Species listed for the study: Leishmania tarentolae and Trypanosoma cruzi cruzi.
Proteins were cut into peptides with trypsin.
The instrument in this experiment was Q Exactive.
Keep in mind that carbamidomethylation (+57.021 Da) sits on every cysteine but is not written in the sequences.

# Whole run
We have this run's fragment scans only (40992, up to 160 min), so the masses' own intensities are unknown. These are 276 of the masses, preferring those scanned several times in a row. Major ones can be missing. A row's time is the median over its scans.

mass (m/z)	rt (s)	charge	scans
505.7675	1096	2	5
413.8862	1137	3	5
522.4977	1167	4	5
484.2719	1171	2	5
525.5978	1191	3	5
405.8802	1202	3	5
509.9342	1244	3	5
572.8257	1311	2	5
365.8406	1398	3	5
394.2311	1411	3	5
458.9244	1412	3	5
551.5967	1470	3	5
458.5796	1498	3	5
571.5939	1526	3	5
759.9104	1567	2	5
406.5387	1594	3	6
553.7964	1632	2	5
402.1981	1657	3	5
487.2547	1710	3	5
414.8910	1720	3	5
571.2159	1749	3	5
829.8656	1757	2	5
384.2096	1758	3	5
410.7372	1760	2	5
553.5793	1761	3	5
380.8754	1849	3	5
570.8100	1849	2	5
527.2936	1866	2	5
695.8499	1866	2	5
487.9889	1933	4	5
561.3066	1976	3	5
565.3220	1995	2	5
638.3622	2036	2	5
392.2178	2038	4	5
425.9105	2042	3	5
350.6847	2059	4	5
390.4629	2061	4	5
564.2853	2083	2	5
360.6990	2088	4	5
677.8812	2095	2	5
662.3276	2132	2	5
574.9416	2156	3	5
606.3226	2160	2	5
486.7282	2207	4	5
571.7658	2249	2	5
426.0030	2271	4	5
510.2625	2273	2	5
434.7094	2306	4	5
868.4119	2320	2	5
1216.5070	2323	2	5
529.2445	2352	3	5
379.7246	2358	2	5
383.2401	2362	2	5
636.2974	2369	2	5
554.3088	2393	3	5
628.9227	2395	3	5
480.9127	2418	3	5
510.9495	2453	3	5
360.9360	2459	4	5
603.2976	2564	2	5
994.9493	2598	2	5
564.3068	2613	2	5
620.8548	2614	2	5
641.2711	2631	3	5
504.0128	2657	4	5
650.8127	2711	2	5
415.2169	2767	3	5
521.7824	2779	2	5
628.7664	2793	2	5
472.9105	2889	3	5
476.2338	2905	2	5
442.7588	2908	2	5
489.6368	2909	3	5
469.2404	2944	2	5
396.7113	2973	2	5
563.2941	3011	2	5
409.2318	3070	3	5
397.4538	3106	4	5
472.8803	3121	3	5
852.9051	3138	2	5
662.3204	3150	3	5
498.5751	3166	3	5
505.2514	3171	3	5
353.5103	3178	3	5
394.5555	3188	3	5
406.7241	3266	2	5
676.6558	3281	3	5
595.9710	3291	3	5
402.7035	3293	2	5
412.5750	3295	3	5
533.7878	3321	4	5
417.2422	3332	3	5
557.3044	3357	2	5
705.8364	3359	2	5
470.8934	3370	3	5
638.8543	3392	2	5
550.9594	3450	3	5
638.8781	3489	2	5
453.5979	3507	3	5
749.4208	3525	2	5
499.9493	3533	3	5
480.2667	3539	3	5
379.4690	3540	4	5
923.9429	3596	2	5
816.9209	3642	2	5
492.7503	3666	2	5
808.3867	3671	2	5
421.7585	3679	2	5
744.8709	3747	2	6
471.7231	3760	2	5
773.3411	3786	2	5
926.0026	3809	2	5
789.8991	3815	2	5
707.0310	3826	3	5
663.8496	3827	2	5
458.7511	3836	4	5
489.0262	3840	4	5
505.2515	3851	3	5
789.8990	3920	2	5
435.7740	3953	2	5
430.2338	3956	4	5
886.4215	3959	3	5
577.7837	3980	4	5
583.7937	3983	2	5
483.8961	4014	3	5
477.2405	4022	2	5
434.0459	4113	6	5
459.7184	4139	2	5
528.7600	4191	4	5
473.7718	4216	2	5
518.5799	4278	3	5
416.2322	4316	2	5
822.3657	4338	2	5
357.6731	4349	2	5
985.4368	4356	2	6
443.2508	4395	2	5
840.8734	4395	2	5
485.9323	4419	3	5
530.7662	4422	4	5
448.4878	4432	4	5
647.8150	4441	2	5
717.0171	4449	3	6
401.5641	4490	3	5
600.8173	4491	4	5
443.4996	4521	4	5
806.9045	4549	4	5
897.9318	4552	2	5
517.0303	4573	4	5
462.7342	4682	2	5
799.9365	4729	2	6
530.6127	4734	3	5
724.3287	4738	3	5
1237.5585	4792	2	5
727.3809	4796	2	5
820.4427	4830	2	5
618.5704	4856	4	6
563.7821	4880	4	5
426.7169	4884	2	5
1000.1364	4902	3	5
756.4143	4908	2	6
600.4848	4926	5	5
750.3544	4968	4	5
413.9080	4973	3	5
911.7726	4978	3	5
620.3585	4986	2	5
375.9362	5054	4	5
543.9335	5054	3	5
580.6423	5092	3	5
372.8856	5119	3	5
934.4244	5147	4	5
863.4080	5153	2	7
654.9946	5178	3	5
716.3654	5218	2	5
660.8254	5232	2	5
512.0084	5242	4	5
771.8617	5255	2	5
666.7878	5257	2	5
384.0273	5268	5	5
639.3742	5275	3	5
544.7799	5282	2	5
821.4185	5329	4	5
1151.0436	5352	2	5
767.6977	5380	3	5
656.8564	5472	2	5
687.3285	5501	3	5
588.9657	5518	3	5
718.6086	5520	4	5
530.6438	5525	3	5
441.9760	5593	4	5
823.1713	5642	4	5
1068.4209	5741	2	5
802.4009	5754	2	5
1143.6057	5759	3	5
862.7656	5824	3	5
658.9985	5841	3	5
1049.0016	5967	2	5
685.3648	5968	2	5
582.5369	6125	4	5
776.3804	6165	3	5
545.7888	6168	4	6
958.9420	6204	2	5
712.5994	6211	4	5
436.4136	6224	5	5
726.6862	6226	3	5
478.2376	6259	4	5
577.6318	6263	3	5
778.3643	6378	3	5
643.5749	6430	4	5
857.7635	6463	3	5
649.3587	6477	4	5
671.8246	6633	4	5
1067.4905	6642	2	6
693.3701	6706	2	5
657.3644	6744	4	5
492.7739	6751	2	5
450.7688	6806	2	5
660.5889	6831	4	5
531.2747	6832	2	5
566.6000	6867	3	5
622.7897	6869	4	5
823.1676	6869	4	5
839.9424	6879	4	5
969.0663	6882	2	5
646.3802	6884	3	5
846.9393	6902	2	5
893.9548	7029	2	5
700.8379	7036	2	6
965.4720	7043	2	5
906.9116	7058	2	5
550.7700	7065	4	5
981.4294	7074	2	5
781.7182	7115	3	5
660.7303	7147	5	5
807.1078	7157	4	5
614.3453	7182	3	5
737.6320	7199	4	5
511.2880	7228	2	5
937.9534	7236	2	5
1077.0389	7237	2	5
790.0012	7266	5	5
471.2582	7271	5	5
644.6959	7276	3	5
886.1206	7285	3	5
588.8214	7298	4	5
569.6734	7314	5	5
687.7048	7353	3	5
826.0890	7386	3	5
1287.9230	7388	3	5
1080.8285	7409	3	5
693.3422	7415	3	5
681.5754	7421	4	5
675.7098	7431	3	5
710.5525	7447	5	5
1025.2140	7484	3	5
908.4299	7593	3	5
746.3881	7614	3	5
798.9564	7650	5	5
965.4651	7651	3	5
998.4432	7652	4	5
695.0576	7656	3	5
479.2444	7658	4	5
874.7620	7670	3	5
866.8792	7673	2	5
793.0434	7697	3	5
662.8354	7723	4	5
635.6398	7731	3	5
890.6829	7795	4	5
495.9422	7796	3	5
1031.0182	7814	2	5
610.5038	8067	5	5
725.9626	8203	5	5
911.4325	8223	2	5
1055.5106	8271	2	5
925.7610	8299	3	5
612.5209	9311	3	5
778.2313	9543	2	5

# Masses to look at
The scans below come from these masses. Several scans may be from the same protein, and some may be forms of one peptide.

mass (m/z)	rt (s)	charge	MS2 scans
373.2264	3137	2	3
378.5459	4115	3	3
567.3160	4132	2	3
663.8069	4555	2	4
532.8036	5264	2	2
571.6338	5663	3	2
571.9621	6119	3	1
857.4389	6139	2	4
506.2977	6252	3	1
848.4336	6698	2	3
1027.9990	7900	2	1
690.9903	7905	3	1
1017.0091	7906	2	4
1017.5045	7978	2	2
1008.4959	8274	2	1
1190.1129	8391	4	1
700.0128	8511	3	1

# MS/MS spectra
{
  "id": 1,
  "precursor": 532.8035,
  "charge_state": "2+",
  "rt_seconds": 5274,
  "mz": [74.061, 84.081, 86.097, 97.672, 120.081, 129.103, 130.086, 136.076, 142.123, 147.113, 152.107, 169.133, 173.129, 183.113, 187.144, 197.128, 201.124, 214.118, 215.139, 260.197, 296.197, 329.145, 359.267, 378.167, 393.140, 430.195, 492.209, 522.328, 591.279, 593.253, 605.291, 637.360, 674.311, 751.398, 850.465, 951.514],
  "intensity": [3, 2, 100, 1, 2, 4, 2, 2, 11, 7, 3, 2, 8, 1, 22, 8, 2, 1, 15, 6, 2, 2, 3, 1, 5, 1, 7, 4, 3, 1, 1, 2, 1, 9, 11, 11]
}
Assignment: ITVNDYVIK
Certainty: 0.99
Source protein: Dihydrolipoamide acetyltransferase component of pyruvate dehydrogenase complex (LtaPh_3627200, A0A640KUM4)
Fragment assignments:
  86.097 immonium L/I
  187.144 a2+
  215.139 b2+
  850.465 y7+
  951.514 y8+
  751.398 y6+
  197.128 b2-H2O+
  173.129 int TV-CO
  147.113 y1+
  492.209 int VNDY
  260.197 y2+
  393.140 int NDY
  522.328 y4+
  129.103 y1-H2O+
  359.267 y3+
  74.061 immonium T
  136.076 immonium Y
  201.124 int TV
  329.145 int VND
  296.197 b3-H2O+
  130.086 y1-NH3+
  637.360 y5+
  84.081 immonium K-NH3
  183.113 int TV-H2O
  378.167 int DYV
  214.118 int VN
  430.195 int TVND

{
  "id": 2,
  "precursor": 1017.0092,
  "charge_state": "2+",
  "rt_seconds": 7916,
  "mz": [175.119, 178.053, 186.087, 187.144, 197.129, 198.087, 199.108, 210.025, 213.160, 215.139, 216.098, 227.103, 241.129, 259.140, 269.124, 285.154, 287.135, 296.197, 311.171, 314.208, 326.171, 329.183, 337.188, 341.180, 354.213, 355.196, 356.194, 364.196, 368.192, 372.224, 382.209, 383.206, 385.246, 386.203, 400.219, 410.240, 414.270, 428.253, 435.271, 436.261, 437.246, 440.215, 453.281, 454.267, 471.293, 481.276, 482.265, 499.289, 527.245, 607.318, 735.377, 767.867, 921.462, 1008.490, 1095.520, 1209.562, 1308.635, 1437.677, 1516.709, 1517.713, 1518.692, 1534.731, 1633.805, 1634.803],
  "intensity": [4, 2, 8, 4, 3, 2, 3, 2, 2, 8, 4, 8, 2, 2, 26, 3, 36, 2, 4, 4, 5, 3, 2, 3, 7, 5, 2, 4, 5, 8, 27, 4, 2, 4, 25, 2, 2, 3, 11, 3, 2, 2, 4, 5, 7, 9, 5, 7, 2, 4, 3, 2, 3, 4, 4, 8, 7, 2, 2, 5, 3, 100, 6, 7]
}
Assignment: ANTLVPEVNSSWQGDFIR
Certainty: 0.99
Source protein: Dihydrolipoamide acetyltransferase component of pyruvate dehydrogenase complex (LtaPh_3627200, A0A640KUM4)
Fragment assignments:
  1534.731 y13+
  287.135 b3+
  382.209 b4-H2O+
  269.124 b3-H2O+
  400.219 b4+
  435.271 y3+
  481.276 b5-H2O+
  186.087 b2+
  1209.562 y10+
  227.103 int PE
  215.139 int TL
  372.224 a4+
  1634.803 y14+ isotope
  471.293 a5+
  499.289 b5+
  1308.635 y11+
  1633.805 y14+
  1517.713 y13-NH3+
  482.265 b5-NH3+
  326.171 int VPE
  314.208 int TLV
  175.119 y1+
  311.171 int NTL-H2O
  1095.520 y9+
  216.098 int NT
  187.144 int TL-CO
  607.318 y5+
  1008.490 y8+
  199.108 int PE-CO
  735.377 y6+
  428.253 int NTLV
  921.462 y7+
  329.183 int NTL
  197.129 int VP
  1437.677 y12+
  198.087 int NT-H2O
  767.867 y13++
  296.197 int TLV-H2O
  259.140 a3+
  1516.709 y13-H2O+
  527.245 int PEVNS
  440.215 int PEVN
  213.160 int LV

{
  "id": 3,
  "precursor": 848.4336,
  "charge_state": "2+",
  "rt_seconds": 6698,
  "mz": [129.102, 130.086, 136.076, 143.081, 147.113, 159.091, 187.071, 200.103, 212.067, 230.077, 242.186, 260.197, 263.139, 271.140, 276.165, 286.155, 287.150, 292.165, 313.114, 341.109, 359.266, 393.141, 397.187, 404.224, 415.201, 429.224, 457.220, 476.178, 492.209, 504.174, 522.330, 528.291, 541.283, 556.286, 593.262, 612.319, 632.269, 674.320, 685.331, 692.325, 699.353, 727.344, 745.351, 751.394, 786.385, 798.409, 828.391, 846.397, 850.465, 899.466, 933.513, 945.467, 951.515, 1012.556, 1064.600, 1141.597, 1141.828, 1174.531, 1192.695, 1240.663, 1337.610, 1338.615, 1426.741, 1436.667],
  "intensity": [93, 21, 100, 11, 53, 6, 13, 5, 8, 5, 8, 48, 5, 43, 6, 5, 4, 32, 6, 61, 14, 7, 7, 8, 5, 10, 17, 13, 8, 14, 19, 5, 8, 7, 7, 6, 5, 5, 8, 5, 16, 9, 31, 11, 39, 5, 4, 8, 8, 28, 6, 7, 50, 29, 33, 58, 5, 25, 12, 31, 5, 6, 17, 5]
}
Relative to scan 1, the neutral mass is about 631.26 Da heavier. Recurring here: that scan's y1+, y2+, y3+, y4+, y6+, y7+ and y8+. Shifted by that mass: scan 1's b2+ to 846.397 (b8+ here).
Assignment: GN(-nh3)GEYKITVNDYVIK
Certainty: 0.70
Source protein: Dihydrolipoamide acetyltransferase component of pyruvate dehydrogenase complex (LtaPh_3627200, A0A640KUM4), if the peptide is right
Fragment assignments:
  136.076 immonium Y
  129.102 y1-H2O+
  341.109 b4+
  147.113 y1+
  951.515 y8+
  260.197 y2+
  1064.600 y9+
  292.165 int YK
  745.351 b7+
  1174.531 b11+
  130.086 y1-NH3+
  522.330 y4+
  359.266 y3+
  504.174 b5+
  476.178 a5+
  187.071 int GE
  1192.695 y10+
  751.394 y6+
  727.344 b7-H2O+
  212.067 b3+
  846.397 b8+
  242.186 y2-H2O+
  850.465 y7+
  492.209 int VNDY
  945.467 b9+
  393.141 int NDY
  313.114 a4+
  933.513 y8-H2O+
  1338.615 b12+ isotope
  230.077 int ND
  1337.610 b12+
  632.269 b6+
  1436.667 b13+
  263.139 int YV
  828.391 b8-H2O+

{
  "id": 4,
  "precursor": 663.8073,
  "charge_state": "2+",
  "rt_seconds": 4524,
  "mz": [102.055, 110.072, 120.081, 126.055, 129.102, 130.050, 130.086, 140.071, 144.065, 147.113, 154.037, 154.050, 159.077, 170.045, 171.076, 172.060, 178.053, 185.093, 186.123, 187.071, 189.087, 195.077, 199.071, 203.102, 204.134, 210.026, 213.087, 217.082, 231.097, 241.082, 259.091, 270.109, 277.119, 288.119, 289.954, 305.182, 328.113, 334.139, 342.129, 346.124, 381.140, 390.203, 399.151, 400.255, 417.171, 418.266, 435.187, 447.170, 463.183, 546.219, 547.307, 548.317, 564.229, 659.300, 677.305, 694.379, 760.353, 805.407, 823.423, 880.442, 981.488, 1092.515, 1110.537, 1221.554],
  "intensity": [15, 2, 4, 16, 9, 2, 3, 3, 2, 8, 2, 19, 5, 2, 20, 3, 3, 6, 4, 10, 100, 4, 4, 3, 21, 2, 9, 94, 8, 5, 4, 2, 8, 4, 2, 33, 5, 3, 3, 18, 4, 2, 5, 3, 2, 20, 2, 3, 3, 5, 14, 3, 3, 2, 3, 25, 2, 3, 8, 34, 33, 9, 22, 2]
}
Assignment: SEETGEFELTGK
Certainty: 0.99
Source protein: Dihydrolipoamide acetyltransferase component of pyruvate dehydrogenase complex (LtaPh_3627200, A0A640KUM4)
Fragment assignments:
  189.087 a2+
  217.082 b2+
  880.442 y8+
  981.488 y9+
  305.182 y3+
  694.379 y6+
  1110.537 y10+
  204.134 y2+
  418.266 y4+
  346.124 b3+
  102.055 immonium E
  547.307 y5+
  187.071 int GE
  129.102 y1-H2O+
  213.087 int ET-H2O
  1092.515 y10-H2O+
  147.113 y1+
  823.423 y7+
  231.097 int ET
  277.119 int EF
  328.113 b3-H2O+
  159.077 int TG
  241.082 int EE-H2O
  199.071 b2-H2O+
  120.081 immonium F
  186.123 y2-H2O+
  288.119 int ETG
  259.091 int EE
  447.170 b4+
  334.139 int GEF
  203.102 int ET-CO
  463.183 int GEFE
  130.086 y1-NH3+
  400.255 y4-H2O+
  805.407 y7-H2O+
  270.109 int ETG-H2O
  435.187 int TGEF
  390.203 int FEL
  1221.554 y11-H2O+

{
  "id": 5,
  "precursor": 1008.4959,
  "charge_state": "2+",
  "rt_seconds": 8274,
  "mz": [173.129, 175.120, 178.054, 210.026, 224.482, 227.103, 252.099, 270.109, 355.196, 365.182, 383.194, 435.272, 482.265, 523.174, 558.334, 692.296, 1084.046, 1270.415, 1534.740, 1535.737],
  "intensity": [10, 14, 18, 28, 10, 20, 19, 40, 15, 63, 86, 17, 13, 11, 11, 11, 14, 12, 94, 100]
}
Assignment: AN(-nh3)TLVPEVNSSWQGDFIR
Certainty: 0.40
Source protein: Dihydrolipoamide acetyltransferase component of pyruvate dehydrogenase complex (LtaPh_3627200, A0A640KUM4), if the peptide is right
Fragment assignments:
  1535.737 y13+ isotope
  1534.740 y13+
  383.194 b4+
  365.182 b4-H2O+
  270.109 b3+
  227.103 int PE
  252.099 b3-H2O+
  435.272 y3+
  355.196 a4+
  175.120 y1+
  482.265 b5+

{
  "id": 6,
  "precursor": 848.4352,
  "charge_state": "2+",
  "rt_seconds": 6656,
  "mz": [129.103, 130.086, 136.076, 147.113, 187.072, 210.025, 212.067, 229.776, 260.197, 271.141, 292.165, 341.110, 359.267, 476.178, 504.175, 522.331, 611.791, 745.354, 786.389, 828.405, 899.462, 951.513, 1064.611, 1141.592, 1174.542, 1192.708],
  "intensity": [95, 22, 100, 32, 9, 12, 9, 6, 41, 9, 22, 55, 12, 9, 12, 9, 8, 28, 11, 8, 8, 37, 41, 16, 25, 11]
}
Against scan 1, this peptide measures about 631.26 Da heavier. Recurring here: that scan's y1+, y2+, y3+, y4+ and y8+.
Assignment: GN(-nh3)GEYKITVNDYVIK
Certainty: 0.70
Source protein: Dihydrolipoamide acetyltransferase component of pyruvate dehydrogenase complex (LtaPh_3627200, A0A640KUM4), if the peptide is right
Fragment assignments:
  136.076 immonium Y
  129.103 y1-H2O+
  341.110 b4+
  1064.611 y9+
  260.197 y2+
  951.513 y8+
  147.113 y1+
  745.354 b7+
  1174.542 b11+
  292.165 int YK
  130.086 y1-NH3+
  359.267 y3+
  504.175 b5+
  1192.708 y10+
  522.331 y4+
  187.072 int GE
  212.067 b3+
  476.178 a5+

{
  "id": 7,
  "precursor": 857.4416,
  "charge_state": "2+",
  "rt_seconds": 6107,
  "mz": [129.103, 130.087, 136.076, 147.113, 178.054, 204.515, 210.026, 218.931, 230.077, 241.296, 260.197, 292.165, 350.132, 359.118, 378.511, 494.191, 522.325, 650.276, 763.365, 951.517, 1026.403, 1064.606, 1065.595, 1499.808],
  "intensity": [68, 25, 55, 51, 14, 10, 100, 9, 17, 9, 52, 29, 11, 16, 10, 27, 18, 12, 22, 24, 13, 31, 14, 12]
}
Compared with scan 1, the neutral mass is about 649.28 Da heavier. Shared peaks include that scan's y1+, y2+, y4+ and y8+.
Assignment: GN(deam)GEYKITVNDYVIK
Certainty: 0.95
Source protein: Dihydrolipoamide acetyltransferase component of pyruvate dehydrogenase complex (LtaPh_3627200, A0A640KUM4)
Fragment assignments:
  129.103 y1-H2O+
  136.076 immonium Y
  260.197 y2+
  147.113 y1+
  1064.606 y9+
  292.165 int YK
  130.087 y1-NH3+
  951.517 y8+
  763.365 b7+
  522.325 y4+
  230.077 b3+
  359.118 b4+
  650.276 b6+
  350.132 int GEY

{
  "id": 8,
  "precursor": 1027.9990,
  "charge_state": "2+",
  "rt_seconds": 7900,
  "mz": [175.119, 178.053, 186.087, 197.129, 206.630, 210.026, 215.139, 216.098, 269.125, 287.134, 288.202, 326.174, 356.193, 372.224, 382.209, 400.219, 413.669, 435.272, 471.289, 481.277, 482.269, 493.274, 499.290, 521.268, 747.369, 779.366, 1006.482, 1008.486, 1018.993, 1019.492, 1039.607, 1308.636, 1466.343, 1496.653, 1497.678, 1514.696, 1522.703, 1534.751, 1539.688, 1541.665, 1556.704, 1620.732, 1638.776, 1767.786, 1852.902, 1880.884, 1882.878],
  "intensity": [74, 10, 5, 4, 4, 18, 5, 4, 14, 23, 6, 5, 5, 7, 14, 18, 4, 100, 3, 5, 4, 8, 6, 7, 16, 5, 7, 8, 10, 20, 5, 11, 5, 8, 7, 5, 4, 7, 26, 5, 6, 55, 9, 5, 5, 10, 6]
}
Compared with scan 2, this peptide measures about 21.98 Da heavier. Shared peaks include scan 2's b2+, b3+, b4+, b5+, y1+, y3+, y8+ and y11+. Shifted by that mass: scan 2's y13+ to 1556.704.
Assignment: ANTLVPEVNSSWQGDFIR, carrying a sodium ion in place of a proton (+21.982 Da) at an undetermined site
Certainty: 0.90
Source protein: Dihydrolipoamide acetyltransferase component of pyruvate dehydrogenase complex (LtaPh_3627200, A0A640KUM4)
Fragment assignments:
  435.272 y3+
  175.119 y1+
  1620.732 b15+
  1539.688 y13-NH3+
  287.134 b3+
  1019.492 parent-NH3++
  400.219 b4+
  747.369 b7+
  382.209 b4-H2O+
  269.125 b3-H2O+
  1308.636 y11+
  1880.884 b17+
  1018.993 parent-H2O++
  1638.776 y14-NH3+
  1008.486 y8+
  372.224 a4+
  288.202 y2+
  1556.704 y13+
  499.290 b5+
  186.087 b2+
  1767.786 b16+
  481.277 b5-H2O+
  1852.902 y16-NH3+
  215.139 int TL
  482.269 b5-NH3+
  197.129 int VP
  216.098 int NT
  471.289 a5+

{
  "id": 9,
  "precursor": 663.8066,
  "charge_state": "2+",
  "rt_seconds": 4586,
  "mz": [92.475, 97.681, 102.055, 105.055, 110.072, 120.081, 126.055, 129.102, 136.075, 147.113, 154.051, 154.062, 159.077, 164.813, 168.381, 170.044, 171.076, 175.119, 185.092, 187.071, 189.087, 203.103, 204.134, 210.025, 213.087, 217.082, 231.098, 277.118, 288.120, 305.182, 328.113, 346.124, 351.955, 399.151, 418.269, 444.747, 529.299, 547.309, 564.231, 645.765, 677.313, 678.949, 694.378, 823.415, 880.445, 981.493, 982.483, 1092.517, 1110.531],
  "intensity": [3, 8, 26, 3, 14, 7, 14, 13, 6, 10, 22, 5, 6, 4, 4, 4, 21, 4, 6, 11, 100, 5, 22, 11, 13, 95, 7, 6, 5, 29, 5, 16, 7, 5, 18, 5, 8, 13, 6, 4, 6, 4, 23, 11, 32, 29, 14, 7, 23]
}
The same precursor as scan 4. Recurring here: scan 4's y3+, y4+, y5+, y6+, y7+, y8+, y9+ and y10+.
Assignment: SEETGEFELTGK
Certainty: 0.99
Source protein: Dihydrolipoamide acetyltransferase component of pyruvate dehydrogenase complex (LtaPh_3627200, A0A640KUM4)
Fragment assignments:
  189.087 a2+
  217.082 b2+
  880.445 y8+
  305.182 y3+
  981.493 y9+
  102.055 immonium E
  694.378 y6+
  1110.531 y10+
  204.134 y2+
  418.269 y4+
  346.124 b3+
  547.309 y5+
  213.087 int ET-H2O
  129.102 y1-H2O+
  187.071 int GE
  823.415 y7+
  147.113 y1+
  529.299 y5-H2O+
  1092.517 y10-H2O+
  231.098 int ET
  120.081 immonium F
  277.118 int EF
  159.077 int TG
  203.103 int ET-CO
  288.120 int ETG
  328.113 b3-H2O+

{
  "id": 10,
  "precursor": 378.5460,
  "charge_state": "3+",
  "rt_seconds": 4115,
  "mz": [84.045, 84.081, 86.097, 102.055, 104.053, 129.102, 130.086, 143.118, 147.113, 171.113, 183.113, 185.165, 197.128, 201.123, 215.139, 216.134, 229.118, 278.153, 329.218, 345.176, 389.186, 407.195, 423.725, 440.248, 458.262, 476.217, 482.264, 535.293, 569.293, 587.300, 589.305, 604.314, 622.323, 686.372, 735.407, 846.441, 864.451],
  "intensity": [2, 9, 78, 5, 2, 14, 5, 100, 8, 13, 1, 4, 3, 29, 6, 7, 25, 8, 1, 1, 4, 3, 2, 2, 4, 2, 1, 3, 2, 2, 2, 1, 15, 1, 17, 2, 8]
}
Assignment: GLVEISKEMK
Certainty: 0.99
Source protein: Dihydrolipoamide acetyltransferase component of pyruvate dehydrogenase complex (LtaPh_3627200, A0A640KUM4)
Fragment assignments:
  143.118 a2+
  86.097 immonium L/I
  201.123 int IS
  229.118 int VE
  735.407 y6+
  622.323 y5+
  129.102 y1-H2O+
  171.113 b2+
  84.081 immonium K-NH3
  278.153 y2+
  147.113 y1+
  864.451 y7+
  216.134 int SK
  102.055 immonium E
  130.086 y1-NH3+
  389.186 y3-H2O+
  458.262 int EISK
  407.195 y3+
  535.293 y4+
  846.441 y7-H2O+
  423.725 y7-H2O++
  104.053 immonium M
  476.217 int SKEM
  84.045 immonium E-H2O
  183.113 int IS-H2O
  329.218 int ISK
  345.176 int SKE
  482.264 y8++
  604.314 y5-H2O+

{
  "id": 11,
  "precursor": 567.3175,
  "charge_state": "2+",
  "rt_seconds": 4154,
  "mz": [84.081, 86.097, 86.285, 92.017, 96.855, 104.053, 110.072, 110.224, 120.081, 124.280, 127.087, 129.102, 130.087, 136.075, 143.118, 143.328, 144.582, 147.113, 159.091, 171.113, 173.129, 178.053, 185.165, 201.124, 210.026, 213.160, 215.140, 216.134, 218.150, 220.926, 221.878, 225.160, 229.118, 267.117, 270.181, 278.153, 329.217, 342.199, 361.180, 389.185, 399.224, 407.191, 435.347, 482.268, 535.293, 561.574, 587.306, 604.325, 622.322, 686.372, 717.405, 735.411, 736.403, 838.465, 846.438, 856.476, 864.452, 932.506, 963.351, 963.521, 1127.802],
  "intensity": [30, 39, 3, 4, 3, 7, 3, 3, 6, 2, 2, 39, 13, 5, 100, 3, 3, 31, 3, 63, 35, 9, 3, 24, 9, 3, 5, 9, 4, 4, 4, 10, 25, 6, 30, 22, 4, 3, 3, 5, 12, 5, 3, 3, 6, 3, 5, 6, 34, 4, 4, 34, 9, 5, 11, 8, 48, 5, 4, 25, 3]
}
The same neutral mass as scan 10, at another charge. The peaks in common include scan 10's y1+, y2+, y3+, y4+, y5+, y6+, y7+ and y8++.
Assignment: GLVEISKEMK
Certainty: 0.99
Source protein: Dihydrolipoamide acetyltransferase component of pyruvate dehydrogenase complex (LtaPh_3627200, A0A640KUM4)
Fragment assignments:
  143.118 a2+
  171.113 b2+
  864.452 y7+
  129.102 y1-H2O+
  86.097 immonium L/I
  173.129 int IS-CO
  735.411 y6+
  622.322 y5+
  147.113 y1+
  84.081 immonium K-NH3
  270.181 b3+
  963.521 y8+
  229.118 int VE
  201.124 int IS
  278.153 y2+
  130.087 y1-NH3+
  399.224 b4+
  846.438 y7-H2O+
  216.134 int SK
  856.476 b8+
  104.053 immonium M
  535.293 y4+
  407.191 y3+
  838.465 b8-H2O+
  389.185 y3-H2O+
  717.405 y6-H2O+
  329.217 int ISK
  185.165 int LV-CO
  213.160 int LV
  482.268 y8++

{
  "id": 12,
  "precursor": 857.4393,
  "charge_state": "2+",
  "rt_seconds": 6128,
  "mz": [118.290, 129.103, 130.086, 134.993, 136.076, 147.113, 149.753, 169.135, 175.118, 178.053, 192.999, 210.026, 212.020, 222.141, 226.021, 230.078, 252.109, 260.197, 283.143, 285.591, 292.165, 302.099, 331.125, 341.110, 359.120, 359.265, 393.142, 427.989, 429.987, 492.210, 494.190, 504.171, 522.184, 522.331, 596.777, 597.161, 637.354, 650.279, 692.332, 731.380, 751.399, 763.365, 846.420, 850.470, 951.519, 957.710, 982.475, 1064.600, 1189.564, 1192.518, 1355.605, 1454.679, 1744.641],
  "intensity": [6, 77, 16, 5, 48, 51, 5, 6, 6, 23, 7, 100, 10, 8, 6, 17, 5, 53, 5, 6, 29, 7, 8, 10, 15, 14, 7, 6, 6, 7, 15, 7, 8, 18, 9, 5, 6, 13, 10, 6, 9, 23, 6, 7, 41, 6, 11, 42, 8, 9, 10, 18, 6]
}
Same precursor as scan 7 and at about the same time. Recurring here: that scan's b4+, b6+, b7+, y1+, y2+, y4+, y8+ and y9+.
Assignment: GN(deam)GEYKITVNDYVIK
Certainty: 0.95
Source protein: Dihydrolipoamide acetyltransferase component of pyruvate dehydrogenase complex (LtaPh_3627200, A0A640KUM4)
Fragment assignments:
  129.103 y1-H2O+
  260.197 y2+
  147.113 y1+
  136.076 immonium Y
  1064.600 y9+
  951.519 y8+
  292.165 int YK
  763.365 b7+
  1454.679 b13+
  522.331 y4+
  230.078 b3+
  130.086 y1-NH3+
  359.120 b4+
  494.190 a5+
  359.265 y3+
  650.279 b6+
  341.110 b4-H2O+
  1355.605 b12+
  596.777 b11++
  751.399 y6+
  522.184 b5+
  331.125 a4+
  492.210 int VNDY
  850.470 y7+
  393.142 int NDY
  504.171 b5-H2O+
  302.099 int N(deam)GE
  637.354 y5+

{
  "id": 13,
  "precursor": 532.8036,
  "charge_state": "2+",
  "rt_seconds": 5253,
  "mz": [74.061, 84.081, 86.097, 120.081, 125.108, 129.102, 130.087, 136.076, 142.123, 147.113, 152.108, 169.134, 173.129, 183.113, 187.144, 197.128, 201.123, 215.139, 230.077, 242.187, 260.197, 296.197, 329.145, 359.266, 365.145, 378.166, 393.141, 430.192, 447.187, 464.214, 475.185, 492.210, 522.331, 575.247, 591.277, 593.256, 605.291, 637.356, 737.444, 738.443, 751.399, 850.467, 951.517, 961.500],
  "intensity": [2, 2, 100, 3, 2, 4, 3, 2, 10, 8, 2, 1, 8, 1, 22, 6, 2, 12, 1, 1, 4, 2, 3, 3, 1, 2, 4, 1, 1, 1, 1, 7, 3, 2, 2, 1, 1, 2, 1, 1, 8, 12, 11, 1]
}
The same precursor as scan 1 and at about the same time. Recurring here: that scan's y1+, y2+, y3+, y4+, y5+, y6+, y7+ and y8+.
Assignment: ITVNDYVIK
Certainty: 0.99
Source protein: Dihydrolipoamide acetyltransferase component of pyruvate dehydrogenase complex (LtaPh_3627200, A0A640KUM4)
Fragment assignments:
  86.097 immonium L/I
  187.144 a2+
  215.139 b2+
  850.467 y7+
  951.517 y8+
  751.399 y6+
  173.129 int TV-CO
  147.113 y1+
  492.210 int VNDY
  197.128 b2-H2O+
  260.197 y2+
  393.141 int NDY
  129.102 y1-H2O+
  522.331 y4+
  130.087 y1-NH3+
  359.266 y3+
  329.145 int VND
  136.076 immonium Y
  84.081 immonium K-NH3
  201.123 int TV
  74.061 immonium T
  637.356 y5+
  296.197 b3-H2O+
  378.166 int DYV
  430.192 int TVND
  230.077 int ND
  183.113 int TV-H2O
  242.187 y2-H2O+

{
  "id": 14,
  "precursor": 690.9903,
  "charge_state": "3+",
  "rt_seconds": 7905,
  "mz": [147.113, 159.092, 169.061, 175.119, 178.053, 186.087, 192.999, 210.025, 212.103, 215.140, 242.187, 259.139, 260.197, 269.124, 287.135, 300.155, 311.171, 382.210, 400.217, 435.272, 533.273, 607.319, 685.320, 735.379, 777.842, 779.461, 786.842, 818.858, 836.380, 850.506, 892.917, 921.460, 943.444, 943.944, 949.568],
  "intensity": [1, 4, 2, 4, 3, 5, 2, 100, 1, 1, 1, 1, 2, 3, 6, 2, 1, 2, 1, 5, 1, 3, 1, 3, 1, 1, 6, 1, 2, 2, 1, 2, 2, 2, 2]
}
Compared with scan 2, the neutral mass is about 37.95 Da heavier. Recurring here: that scan's b2+, b3+, b4+, y1+, y3+, y5+, y6+ and y7+. Moved by the same mass, divided by the ion's charge: scan 2's y13++ to 786.842.
Assignment: ANTLVPEVNSSWQGDFIR with a calcium ion in place of two protons (+37.947 Da) (unlocalised)
Certainty: 0.90
Source protein: Dihydrolipoamide acetyltransferase component of pyruvate dehydrogenase complex (LtaPh_3627200, A0A640KUM4)
Fragment assignments:
  786.842 y13++
  287.135 b3+
  186.087 b2+
  435.272 y3+
  159.092 immonium W
  175.119 y1+
  269.124 b3-H2O+
  607.319 y5+
  735.379 y6+
  169.061 b2-NH3+
  836.380 y14++
  943.944 y16++ isotope
  382.210 b4-H2O+
  921.460 y7+
  943.444 y16++
  892.917 y15++
  400.217 b4+
  777.842 y13-H2O++
  259.139 a3+
  533.273 y4-NH3+
  685.320 parent-NH3+++

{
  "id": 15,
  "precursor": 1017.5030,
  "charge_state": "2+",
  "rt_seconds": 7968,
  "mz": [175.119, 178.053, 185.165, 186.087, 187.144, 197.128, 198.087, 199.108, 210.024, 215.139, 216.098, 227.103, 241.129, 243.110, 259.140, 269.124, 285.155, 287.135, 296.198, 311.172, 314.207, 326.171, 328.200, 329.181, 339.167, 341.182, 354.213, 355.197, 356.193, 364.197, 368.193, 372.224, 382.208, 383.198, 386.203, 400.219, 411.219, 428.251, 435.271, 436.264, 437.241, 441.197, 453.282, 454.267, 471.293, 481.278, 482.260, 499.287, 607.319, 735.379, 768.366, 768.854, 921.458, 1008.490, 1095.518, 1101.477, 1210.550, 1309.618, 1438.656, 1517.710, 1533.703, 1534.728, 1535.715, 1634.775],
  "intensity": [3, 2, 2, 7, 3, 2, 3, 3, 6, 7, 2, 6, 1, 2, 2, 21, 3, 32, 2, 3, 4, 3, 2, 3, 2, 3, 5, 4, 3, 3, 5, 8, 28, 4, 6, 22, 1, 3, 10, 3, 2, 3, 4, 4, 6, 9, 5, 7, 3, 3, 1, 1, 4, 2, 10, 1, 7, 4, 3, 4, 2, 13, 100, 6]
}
Relative to scan 2, this peptide measures about 0.99 Da heavier. The peaks in common include that scan's b5+, y1+, y3+, y5+, y6+, y7+, y8+ and y9+. Shifted by that mass, divided by the ion's charge: that scan's y10+ to 1210.550, y11+ to 1309.618, y12+ to 1438.656, y13+ to 1535.715, y13++ to 768.366.
Assignment: ANTLVPEVN(deam)SSWQGDFIR
Certainty: 0.99
Source protein: Dihydrolipoamide acetyltransferase component of pyruvate dehydrogenase complex (LtaPh_3627200, A0A640KUM4)
Fragment assignments:
  1535.715 y13+
  287.135 b3+
  382.208 b4-H2O+
  400.219 b4+
  269.124 b3-H2O+
  435.271 y3+
  1095.518 y9+
  481.278 b5-H2O+
  372.224 a4+
  499.287 b5+
  186.087 b2+
  215.139 int TL
  1210.550 y10+
  471.293 a5+
  1634.775 y14+
  227.103 int PE
  482.260 b5-NH3+
  1517.710 y13-H2O+
  1309.618 y11+
  921.458 y7+
  314.207 int TLV
  441.197 int PEVN(deam)
  607.319 y5+
  199.108 int PE-CO
  311.172 int NTL-H2O
  1438.656 y12+
  326.171 int VPE
  329.181 int NTL
  735.379 y6+
  187.144 int TL-CO
  428.251 int NTLV
  198.087 int NT-H2O
  175.119 y1+
  1008.490 y8+
  259.140 a3+
  216.098 int NT
  197.128 int VP
  296.198 int TLV-H2O
  768.366 y13++

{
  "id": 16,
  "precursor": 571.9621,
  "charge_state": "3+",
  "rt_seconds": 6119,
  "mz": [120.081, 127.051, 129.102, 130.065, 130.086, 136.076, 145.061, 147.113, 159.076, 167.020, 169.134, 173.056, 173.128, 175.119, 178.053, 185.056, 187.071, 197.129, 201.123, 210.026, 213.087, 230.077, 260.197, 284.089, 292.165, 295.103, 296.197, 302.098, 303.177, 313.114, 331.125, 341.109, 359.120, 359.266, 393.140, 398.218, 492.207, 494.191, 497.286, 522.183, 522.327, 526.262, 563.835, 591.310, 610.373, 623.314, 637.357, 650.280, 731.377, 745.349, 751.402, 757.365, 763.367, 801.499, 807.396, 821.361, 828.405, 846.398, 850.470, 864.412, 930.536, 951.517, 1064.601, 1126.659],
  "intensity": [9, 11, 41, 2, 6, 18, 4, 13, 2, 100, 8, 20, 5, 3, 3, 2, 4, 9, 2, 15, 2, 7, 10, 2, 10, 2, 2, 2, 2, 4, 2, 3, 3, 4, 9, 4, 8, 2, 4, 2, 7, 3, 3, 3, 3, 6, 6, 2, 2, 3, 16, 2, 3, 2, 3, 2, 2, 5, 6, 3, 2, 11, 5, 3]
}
Same neutral mass as scan 12, at another charge and at about the same time. Recurring here: that scan's y2+, y3+, y4+, y5+, y6+, y7+, y8+ and y9+.
Assignment: GN(deam)GEYKITVNDYVIK
Certainty: 0.98
Source protein: Dihydrolipoamide acetyltransferase component of pyruvate dehydrogenase complex (LtaPh_3627200, A0A640KUM4)
Fragment assignments:
  129.102 y1-H2O+
  173.056 b2+
  136.076 immonium Y
  751.402 y6+
  147.113 y1+
  951.517 y8+
  260.197 y2+
  393.140 int NDY
  492.207 int VNDY
  230.077 b3+
  522.327 y4+
  850.470 y7+
  637.357 y5+
  130.086 y1-NH3+
  1064.601 y9+
  846.398 b8-H2O+
  359.266 y3+
  145.061 a2+
  745.349 b7-H2O+
  341.109 b4-H2O+
  864.412 b8+
  763.367 b7+
  359.120 b4+
  494.191 a5+
  302.098 int N(deam)GE
  522.183 b5+
  284.089 int N(deam)GE-H2O
  650.280 b6+
  331.125 a4+

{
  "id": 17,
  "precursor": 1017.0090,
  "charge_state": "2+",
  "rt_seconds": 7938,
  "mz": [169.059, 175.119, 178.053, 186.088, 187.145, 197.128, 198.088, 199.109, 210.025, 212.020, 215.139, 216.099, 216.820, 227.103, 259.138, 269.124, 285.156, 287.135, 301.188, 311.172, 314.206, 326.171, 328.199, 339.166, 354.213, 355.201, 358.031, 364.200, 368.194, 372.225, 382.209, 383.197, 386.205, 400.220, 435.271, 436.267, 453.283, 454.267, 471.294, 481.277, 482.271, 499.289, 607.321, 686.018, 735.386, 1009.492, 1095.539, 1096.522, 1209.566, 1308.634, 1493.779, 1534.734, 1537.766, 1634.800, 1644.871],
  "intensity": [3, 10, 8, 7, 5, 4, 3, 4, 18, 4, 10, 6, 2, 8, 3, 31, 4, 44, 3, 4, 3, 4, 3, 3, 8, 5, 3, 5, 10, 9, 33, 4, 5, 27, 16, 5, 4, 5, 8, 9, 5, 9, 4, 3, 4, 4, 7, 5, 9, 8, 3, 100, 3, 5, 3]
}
The same precursor as scan 2 and at about the same time. Recurring here: that scan's b5+, y1+, y3+, y5+, y6+, y10+, y11+ and y13+.
Assignment: ANTLVPEVNSSWQGDFIR
Certainty: 0.99
Source protein: Dihydrolipoamide acetyltransferase component of pyruvate dehydrogenase complex (LtaPh_3627200, A0A640KUM4)
Fragment assignments:
  1534.734 y13+
  287.135 b3+
  382.209 b4-H2O+
  269.124 b3-H2O+
  400.220 b4+
  435.271 y3+
  215.139 int TL
  175.119 y1+
  481.277 b5-H2O+
  372.225 a4+
  1209.566 y10+
  499.289 b5+
  227.103 int PE
  1308.634 y11+
  471.294 a5+
  186.088 b2+
  216.099 int NT
  187.145 int TL-CO
  199.109 int PE-CO
  326.171 int VPE
  383.197 b4-NH3+
  197.128 int VP
  607.321 y5+
  735.386 y6+
  198.088 int NT-H2O
  314.206 int TLV
  169.059 b2-NH3+
  259.138 a3+

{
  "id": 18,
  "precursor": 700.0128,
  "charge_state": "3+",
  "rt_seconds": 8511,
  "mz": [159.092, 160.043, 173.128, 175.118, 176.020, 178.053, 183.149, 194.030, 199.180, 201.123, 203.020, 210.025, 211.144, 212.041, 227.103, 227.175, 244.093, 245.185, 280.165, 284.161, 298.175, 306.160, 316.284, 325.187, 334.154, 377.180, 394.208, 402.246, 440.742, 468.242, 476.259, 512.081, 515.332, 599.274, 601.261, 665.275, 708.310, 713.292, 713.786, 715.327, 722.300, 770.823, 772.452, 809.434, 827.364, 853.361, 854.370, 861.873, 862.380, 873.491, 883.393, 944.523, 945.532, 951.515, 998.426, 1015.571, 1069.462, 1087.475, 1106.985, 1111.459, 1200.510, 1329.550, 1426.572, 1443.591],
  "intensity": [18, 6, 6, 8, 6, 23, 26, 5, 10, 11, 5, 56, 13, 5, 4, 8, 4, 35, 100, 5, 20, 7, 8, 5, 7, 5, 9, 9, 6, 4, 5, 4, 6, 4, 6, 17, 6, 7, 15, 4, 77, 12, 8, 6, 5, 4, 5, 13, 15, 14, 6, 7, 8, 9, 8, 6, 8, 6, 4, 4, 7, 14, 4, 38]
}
Assignment: WFQHFHDAMENPLSLLL
Certainty: 0.99
Source protein: Dihydrolipoamide acetyltransferase component of pyruvate dehydrogenase complex (LtaPh_3627200, A0A640KUM4)
Fragment assignments:
  280.165 int PLS-H2O
  722.300 b11++
  1443.591 b11+
  245.185 y2+
  298.175 int PLS
  159.092 immonium W
  665.275 b10++
  862.380 b14-NH3++
  713.786 b11-NH3++
  1329.550 b10+
  861.873 b14-H2O++
  770.823 b12++
  998.426 b7+
  1069.462 b8+
  227.175 y2-H2O+
  713.292 b11-H2O++
  1200.510 b9+
  334.154 b2+
  306.160 a2+
  883.393 b6+
  325.187 int NPL
  827.364 b13++
  599.274 b4+
  1426.572 b11-NH3+

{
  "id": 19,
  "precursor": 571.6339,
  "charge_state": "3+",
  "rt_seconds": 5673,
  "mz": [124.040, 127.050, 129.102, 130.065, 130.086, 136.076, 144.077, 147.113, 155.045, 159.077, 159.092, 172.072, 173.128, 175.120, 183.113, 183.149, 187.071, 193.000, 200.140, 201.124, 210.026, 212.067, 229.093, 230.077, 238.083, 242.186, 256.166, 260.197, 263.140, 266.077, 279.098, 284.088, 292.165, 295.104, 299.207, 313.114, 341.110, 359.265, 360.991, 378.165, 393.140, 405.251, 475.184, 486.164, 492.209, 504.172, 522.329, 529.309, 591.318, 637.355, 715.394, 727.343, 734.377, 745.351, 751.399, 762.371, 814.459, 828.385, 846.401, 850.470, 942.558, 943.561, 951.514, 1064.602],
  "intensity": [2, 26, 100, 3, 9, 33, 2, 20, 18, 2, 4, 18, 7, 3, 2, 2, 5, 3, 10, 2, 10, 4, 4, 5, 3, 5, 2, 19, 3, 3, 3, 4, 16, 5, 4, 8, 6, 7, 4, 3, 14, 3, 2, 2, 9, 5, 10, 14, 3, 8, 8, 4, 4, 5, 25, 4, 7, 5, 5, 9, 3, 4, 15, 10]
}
Compared with scan 12, this peptide measures about 0.98 Da lighter. Recurring here: scan 12's y2+, y3+, y4+, y5+, y6+, y7+, y8+ and y9+. Moved by the same mass: that scan's b3+ to 229.093.
Assignment: GNGEYKITVNDYVIK
Certainty: 0.99
Source protein: Dihydrolipoamide acetyltransferase component of pyruvate dehydrogenase complex (LtaPh_3627200, A0A640KUM4)
Fragment assignments:
  129.102 y1-H2O+
  136.076 immonium Y
  751.399 y6+
  147.113 y1+
  260.197 y2+
  172.072 b2+
  155.045 b2-NH3+
  292.165 int YK
  951.514 y8+
  393.140 int NDY
  1064.602 y9+
  522.329 y4+
  130.086 y1-NH3+
  850.470 y7+
  492.209 int VNDY
  637.355 y5+
  173.128 int TV-CO
  359.265 y3+
  341.110 b4-NH3+
  745.351 b7-NH3+
  230.077 int ND
  242.186 y2-H2O+
  504.172 b5-NH3+
  846.401 b8-NH3+
  187.071 int GE
  212.067 b3-NH3+
  229.093 b3+
  734.377 y6-NH3+
  378.165 int DYV
  279.098 int DY
  263.140 int YV
  405.251 int YKI
  201.124 int TV
  144.077 a2+
  159.077 int GE-CO
  183.113 int TV-H2O

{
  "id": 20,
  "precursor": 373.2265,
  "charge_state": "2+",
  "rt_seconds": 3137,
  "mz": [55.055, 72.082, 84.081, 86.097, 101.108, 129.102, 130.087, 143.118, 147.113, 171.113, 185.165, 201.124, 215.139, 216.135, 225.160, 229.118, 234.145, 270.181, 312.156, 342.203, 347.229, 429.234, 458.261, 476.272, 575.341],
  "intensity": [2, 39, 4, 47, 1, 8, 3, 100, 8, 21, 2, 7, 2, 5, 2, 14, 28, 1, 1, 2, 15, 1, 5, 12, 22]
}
Compared with scan 10, this peptide measures about 388.18 Da lighter. Shared peaks include scan 10's b2+ and y1+. Moved by the same mass: that scan's y5+ to 234.145 (y2+ here), y6+ to 347.229 (y3+ here), y7+ to 476.272 (y4+ here).
Assignment: GLVEISK
Certainty: 0.90
Source protein: Dihydrolipoamide acetyltransferase component of pyruvate dehydrogenase complex (LtaPh_3627200, A0A640KUM4)
Fragment assignments:
  143.118 a2+
  86.097 immonium L/I
  72.082 immonium V
  234.145 y2+
  575.341 y5+
  171.113 b2+
  347.229 y3+
  229.118 int VE
  476.272 y4+
  147.113 y1+
  129.102 y1-H2O+
  201.124 int IS
  216.135 y2-H2O+
  458.261 y4-H2O+
  84.081 immonium K-NH3
  130.087 y1-NH3+
  342.203 int LVE
  101.108 immonium K
  429.234 int VEIS
  270.181 b3+

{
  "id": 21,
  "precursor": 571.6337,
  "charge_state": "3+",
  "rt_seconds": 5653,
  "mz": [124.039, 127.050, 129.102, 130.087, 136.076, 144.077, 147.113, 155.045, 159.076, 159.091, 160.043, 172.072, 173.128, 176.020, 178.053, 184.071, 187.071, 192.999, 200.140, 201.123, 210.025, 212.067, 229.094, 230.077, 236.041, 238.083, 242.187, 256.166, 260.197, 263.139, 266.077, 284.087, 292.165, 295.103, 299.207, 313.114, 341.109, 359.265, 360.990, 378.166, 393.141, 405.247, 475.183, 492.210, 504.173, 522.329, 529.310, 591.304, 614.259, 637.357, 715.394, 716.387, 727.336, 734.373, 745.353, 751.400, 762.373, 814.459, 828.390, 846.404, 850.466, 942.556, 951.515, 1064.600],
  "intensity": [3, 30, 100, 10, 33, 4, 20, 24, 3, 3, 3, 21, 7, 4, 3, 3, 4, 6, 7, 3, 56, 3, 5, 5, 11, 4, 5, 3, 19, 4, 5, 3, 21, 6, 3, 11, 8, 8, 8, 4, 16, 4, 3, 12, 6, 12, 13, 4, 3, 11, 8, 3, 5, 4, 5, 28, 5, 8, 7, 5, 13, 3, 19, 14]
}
The same precursor as scan 19 and at about the same time. Shared peaks include scan 19's y2+, y3+, y4+, y5+, y6+, y7+, y8+ and y9+.
Assignment: GNGEYKITVNDYVIK
Certainty: 0.99
Source protein: Dihydrolipoamide acetyltransferase component of pyruvate dehydrogenase complex (LtaPh_3627200, A0A640KUM4)
Fragment assignments:
  129.102 y1-H2O+
  136.076 immonium Y
  751.400 y6+
  155.045 b2-NH3+
  172.072 b2+
  292.165 int YK
  147.113 y1+
  951.515 y8+
  260.197 y2+
  393.141 int NDY
  1064.600 y9+
  850.466 y7+
  522.329 y4+
  492.210 int VNDY
  637.357 y5+
  130.087 y1-NH3+
  359.265 y3+
  341.109 b4-NH3+
  173.128 int TV-CO
  504.173 b5-NH3+
  846.404 b8-NH3+
  745.353 b7-NH3+
  230.077 int ND
  229.094 b3+
  762.373 b7+
  242.187 y2-H2O+
  378.166 int DYV
  734.373 y6-NH3+
  187.071 int GE
  144.077 a2+
  405.247 int YKI
  263.139 int YV
  159.076 int GE-CO
  212.067 b3-NH3+
  201.123 int TV
Likely co-fragmented peptide: AKVADATLKVWPLGSR (3+, m/z 571.33): b2+ 200.140, b3+ 299.207, y5+ 529.310, y6+ 715.394, y7+ 814.459, y8+ 942.556

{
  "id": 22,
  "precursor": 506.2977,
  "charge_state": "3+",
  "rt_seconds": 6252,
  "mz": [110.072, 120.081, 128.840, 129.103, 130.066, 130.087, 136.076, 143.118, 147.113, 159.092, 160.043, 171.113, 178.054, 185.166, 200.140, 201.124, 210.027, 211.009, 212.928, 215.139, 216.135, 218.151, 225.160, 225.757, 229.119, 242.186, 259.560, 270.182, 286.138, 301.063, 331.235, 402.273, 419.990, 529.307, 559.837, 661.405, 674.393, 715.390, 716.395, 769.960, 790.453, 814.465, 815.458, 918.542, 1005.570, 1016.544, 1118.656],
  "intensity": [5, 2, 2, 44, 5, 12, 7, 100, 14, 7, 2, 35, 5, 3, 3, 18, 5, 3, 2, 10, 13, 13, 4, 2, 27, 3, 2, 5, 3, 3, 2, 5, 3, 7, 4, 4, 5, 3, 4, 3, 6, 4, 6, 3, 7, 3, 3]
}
Against scan 11, the neutral mass is about 383.25 Da heavier. Shared peaks include that scan's b2+, b3+ and y1+. Moved by the same mass: that scan's y2+ to 661.405 (y6+ here), y3+ to 790.453 (y7+ here), y4+ to 918.542 (y8+ here), y5+ to 1005.570 (y9+ here), y6+ to 1118.656 (y10+ here).
Assignment: GLVEISKEMKALAK
Certainty: 0.99
Source protein: Dihydrolipoamide acetyltransferase component of pyruvate dehydrogenase complex (LtaPh_3627200, A0A640KUM4)
Fragment assignments:
  143.118 a2+
  129.103 y1-H2O+
  171.113 b2+
  229.119 int VE
  201.124 y2-NH3+
  147.113 y1+
  218.151 y2+
  216.135 int SK
  130.087 y1-NH3+
  1005.570 y9+
  790.453 y7+
  402.273 y4+
  270.182 b3+
  661.405 y6+
  559.837 y10++
  242.186 a3+
  918.542 y8+
  1118.656 y10+
  200.140 y2-H2O+
  331.235 y3+

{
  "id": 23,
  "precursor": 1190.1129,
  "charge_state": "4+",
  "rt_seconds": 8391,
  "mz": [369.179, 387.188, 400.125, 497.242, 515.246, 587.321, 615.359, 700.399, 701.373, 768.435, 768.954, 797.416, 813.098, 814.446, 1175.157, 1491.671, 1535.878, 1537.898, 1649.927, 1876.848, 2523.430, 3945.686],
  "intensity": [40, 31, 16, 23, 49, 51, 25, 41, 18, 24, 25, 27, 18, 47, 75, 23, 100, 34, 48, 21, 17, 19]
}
Assignment: none found

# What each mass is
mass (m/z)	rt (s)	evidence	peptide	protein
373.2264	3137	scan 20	GLVEISK	Dihydrolipoamide acetyltransferase component of pyruvate dehydrogenase complex (A0A640KUM4)
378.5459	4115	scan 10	GLVEISKEMK	Dihydrolipoamide acetyltransferase component of pyruvate dehydrogenase complex (A0A640KUM4)
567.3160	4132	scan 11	GLVEISKEMK	Dihydrolipoamide acetyltransferase component of pyruvate dehydrogenase complex (A0A640KUM4)
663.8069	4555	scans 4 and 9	SEETGEFELTGK	Dihydrolipoamide acetyltransferase component of pyruvate dehydrogenase complex (A0A640KUM4)
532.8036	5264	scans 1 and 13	ITVNDYVIK	Dihydrolipoamide acetyltransferase component of pyruvate dehydrogenase complex (A0A640KUM4)
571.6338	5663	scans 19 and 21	GNGEYKITVNDYVIK	Dihydrolipoamide acetyltransferase component of pyruvate dehydrogenase complex (A0A640KUM4)
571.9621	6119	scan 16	GN(deam)GEYKITVNDYVIK	Dihydrolipoamide acetyltransferase component of pyruvate dehydrogenase complex (A0A640KUM4)
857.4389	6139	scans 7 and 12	GN(deam)GEYKITVNDYVIK	Dihydrolipoamide acetyltransferase component of pyruvate dehydrogenase complex (A0A640KUM4)
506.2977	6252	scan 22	GLVEISKEMKALAK	Dihydrolipoamide acetyltransferase component of pyruvate dehydrogenase complex (A0A640KUM4)
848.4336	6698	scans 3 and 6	GN(-nh3)GEYKITVNDYVIK (uncertain)	Dihydrolipoamide acetyltransferase component of pyruvate dehydrogenase complex (A0A640KUM4), if the peptide is right
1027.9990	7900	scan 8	ANTLVPEVNSSWQGDFIR with a sodium ion in place of a proton (+21.982 Da) (unlocalised)	Dihydrolipoamide acetyltransferase component of pyruvate dehydrogenase complex (A0A640KUM4)
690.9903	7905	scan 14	ANTLVPEVNSSWQGDFIR with a calcium ion in place of two protons (+37.947 Da) (unlocalised)	Dihydrolipoamide acetyltransferase component of pyruvate dehydrogenase complex (A0A640KUM4)
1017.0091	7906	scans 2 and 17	ANTLVPEVNSSWQGDFIR	Dihydrolipoamide acetyltransferase component of pyruvate dehydrogenase complex (A0A640KUM4)
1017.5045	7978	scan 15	ANTLVPEVN(deam)SSWQGDFIR	Dihydrolipoamide acetyltransferase component of pyruvate dehydrogenase complex (A0A640KUM4)
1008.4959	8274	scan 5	AN(-nh3)TLVPEVNSSWQGDFIR (only a guess)	Dihydrolipoamide acetyltransferase component of pyruvate dehydrogenase complex (A0A640KUM4), if the peptide is right
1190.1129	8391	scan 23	unlabelled	-
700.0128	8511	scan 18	WFQHFHDAMENPLSLLL	Dihydrolipoamide acetyltransferase component of pyruvate dehydrogenase complex (A0A640KUM4)

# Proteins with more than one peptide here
- Scans 1, 2, 4, 7, 8, 9, 10, 11, 12, 13, 14, 15, 16, 17, 18, 19, 20, 21 and 22: 8 peptides of Dihydrolipoamide acetyltransferase component of pyruvate dehydrogenase complex (LtaPh_3627200, A0A640KUM4). These scans cover residues 278-292, 297-314, 343-356, 412-423 and 447-463 of its 463 residues. Scans 3, 5 and 6 may belong here too.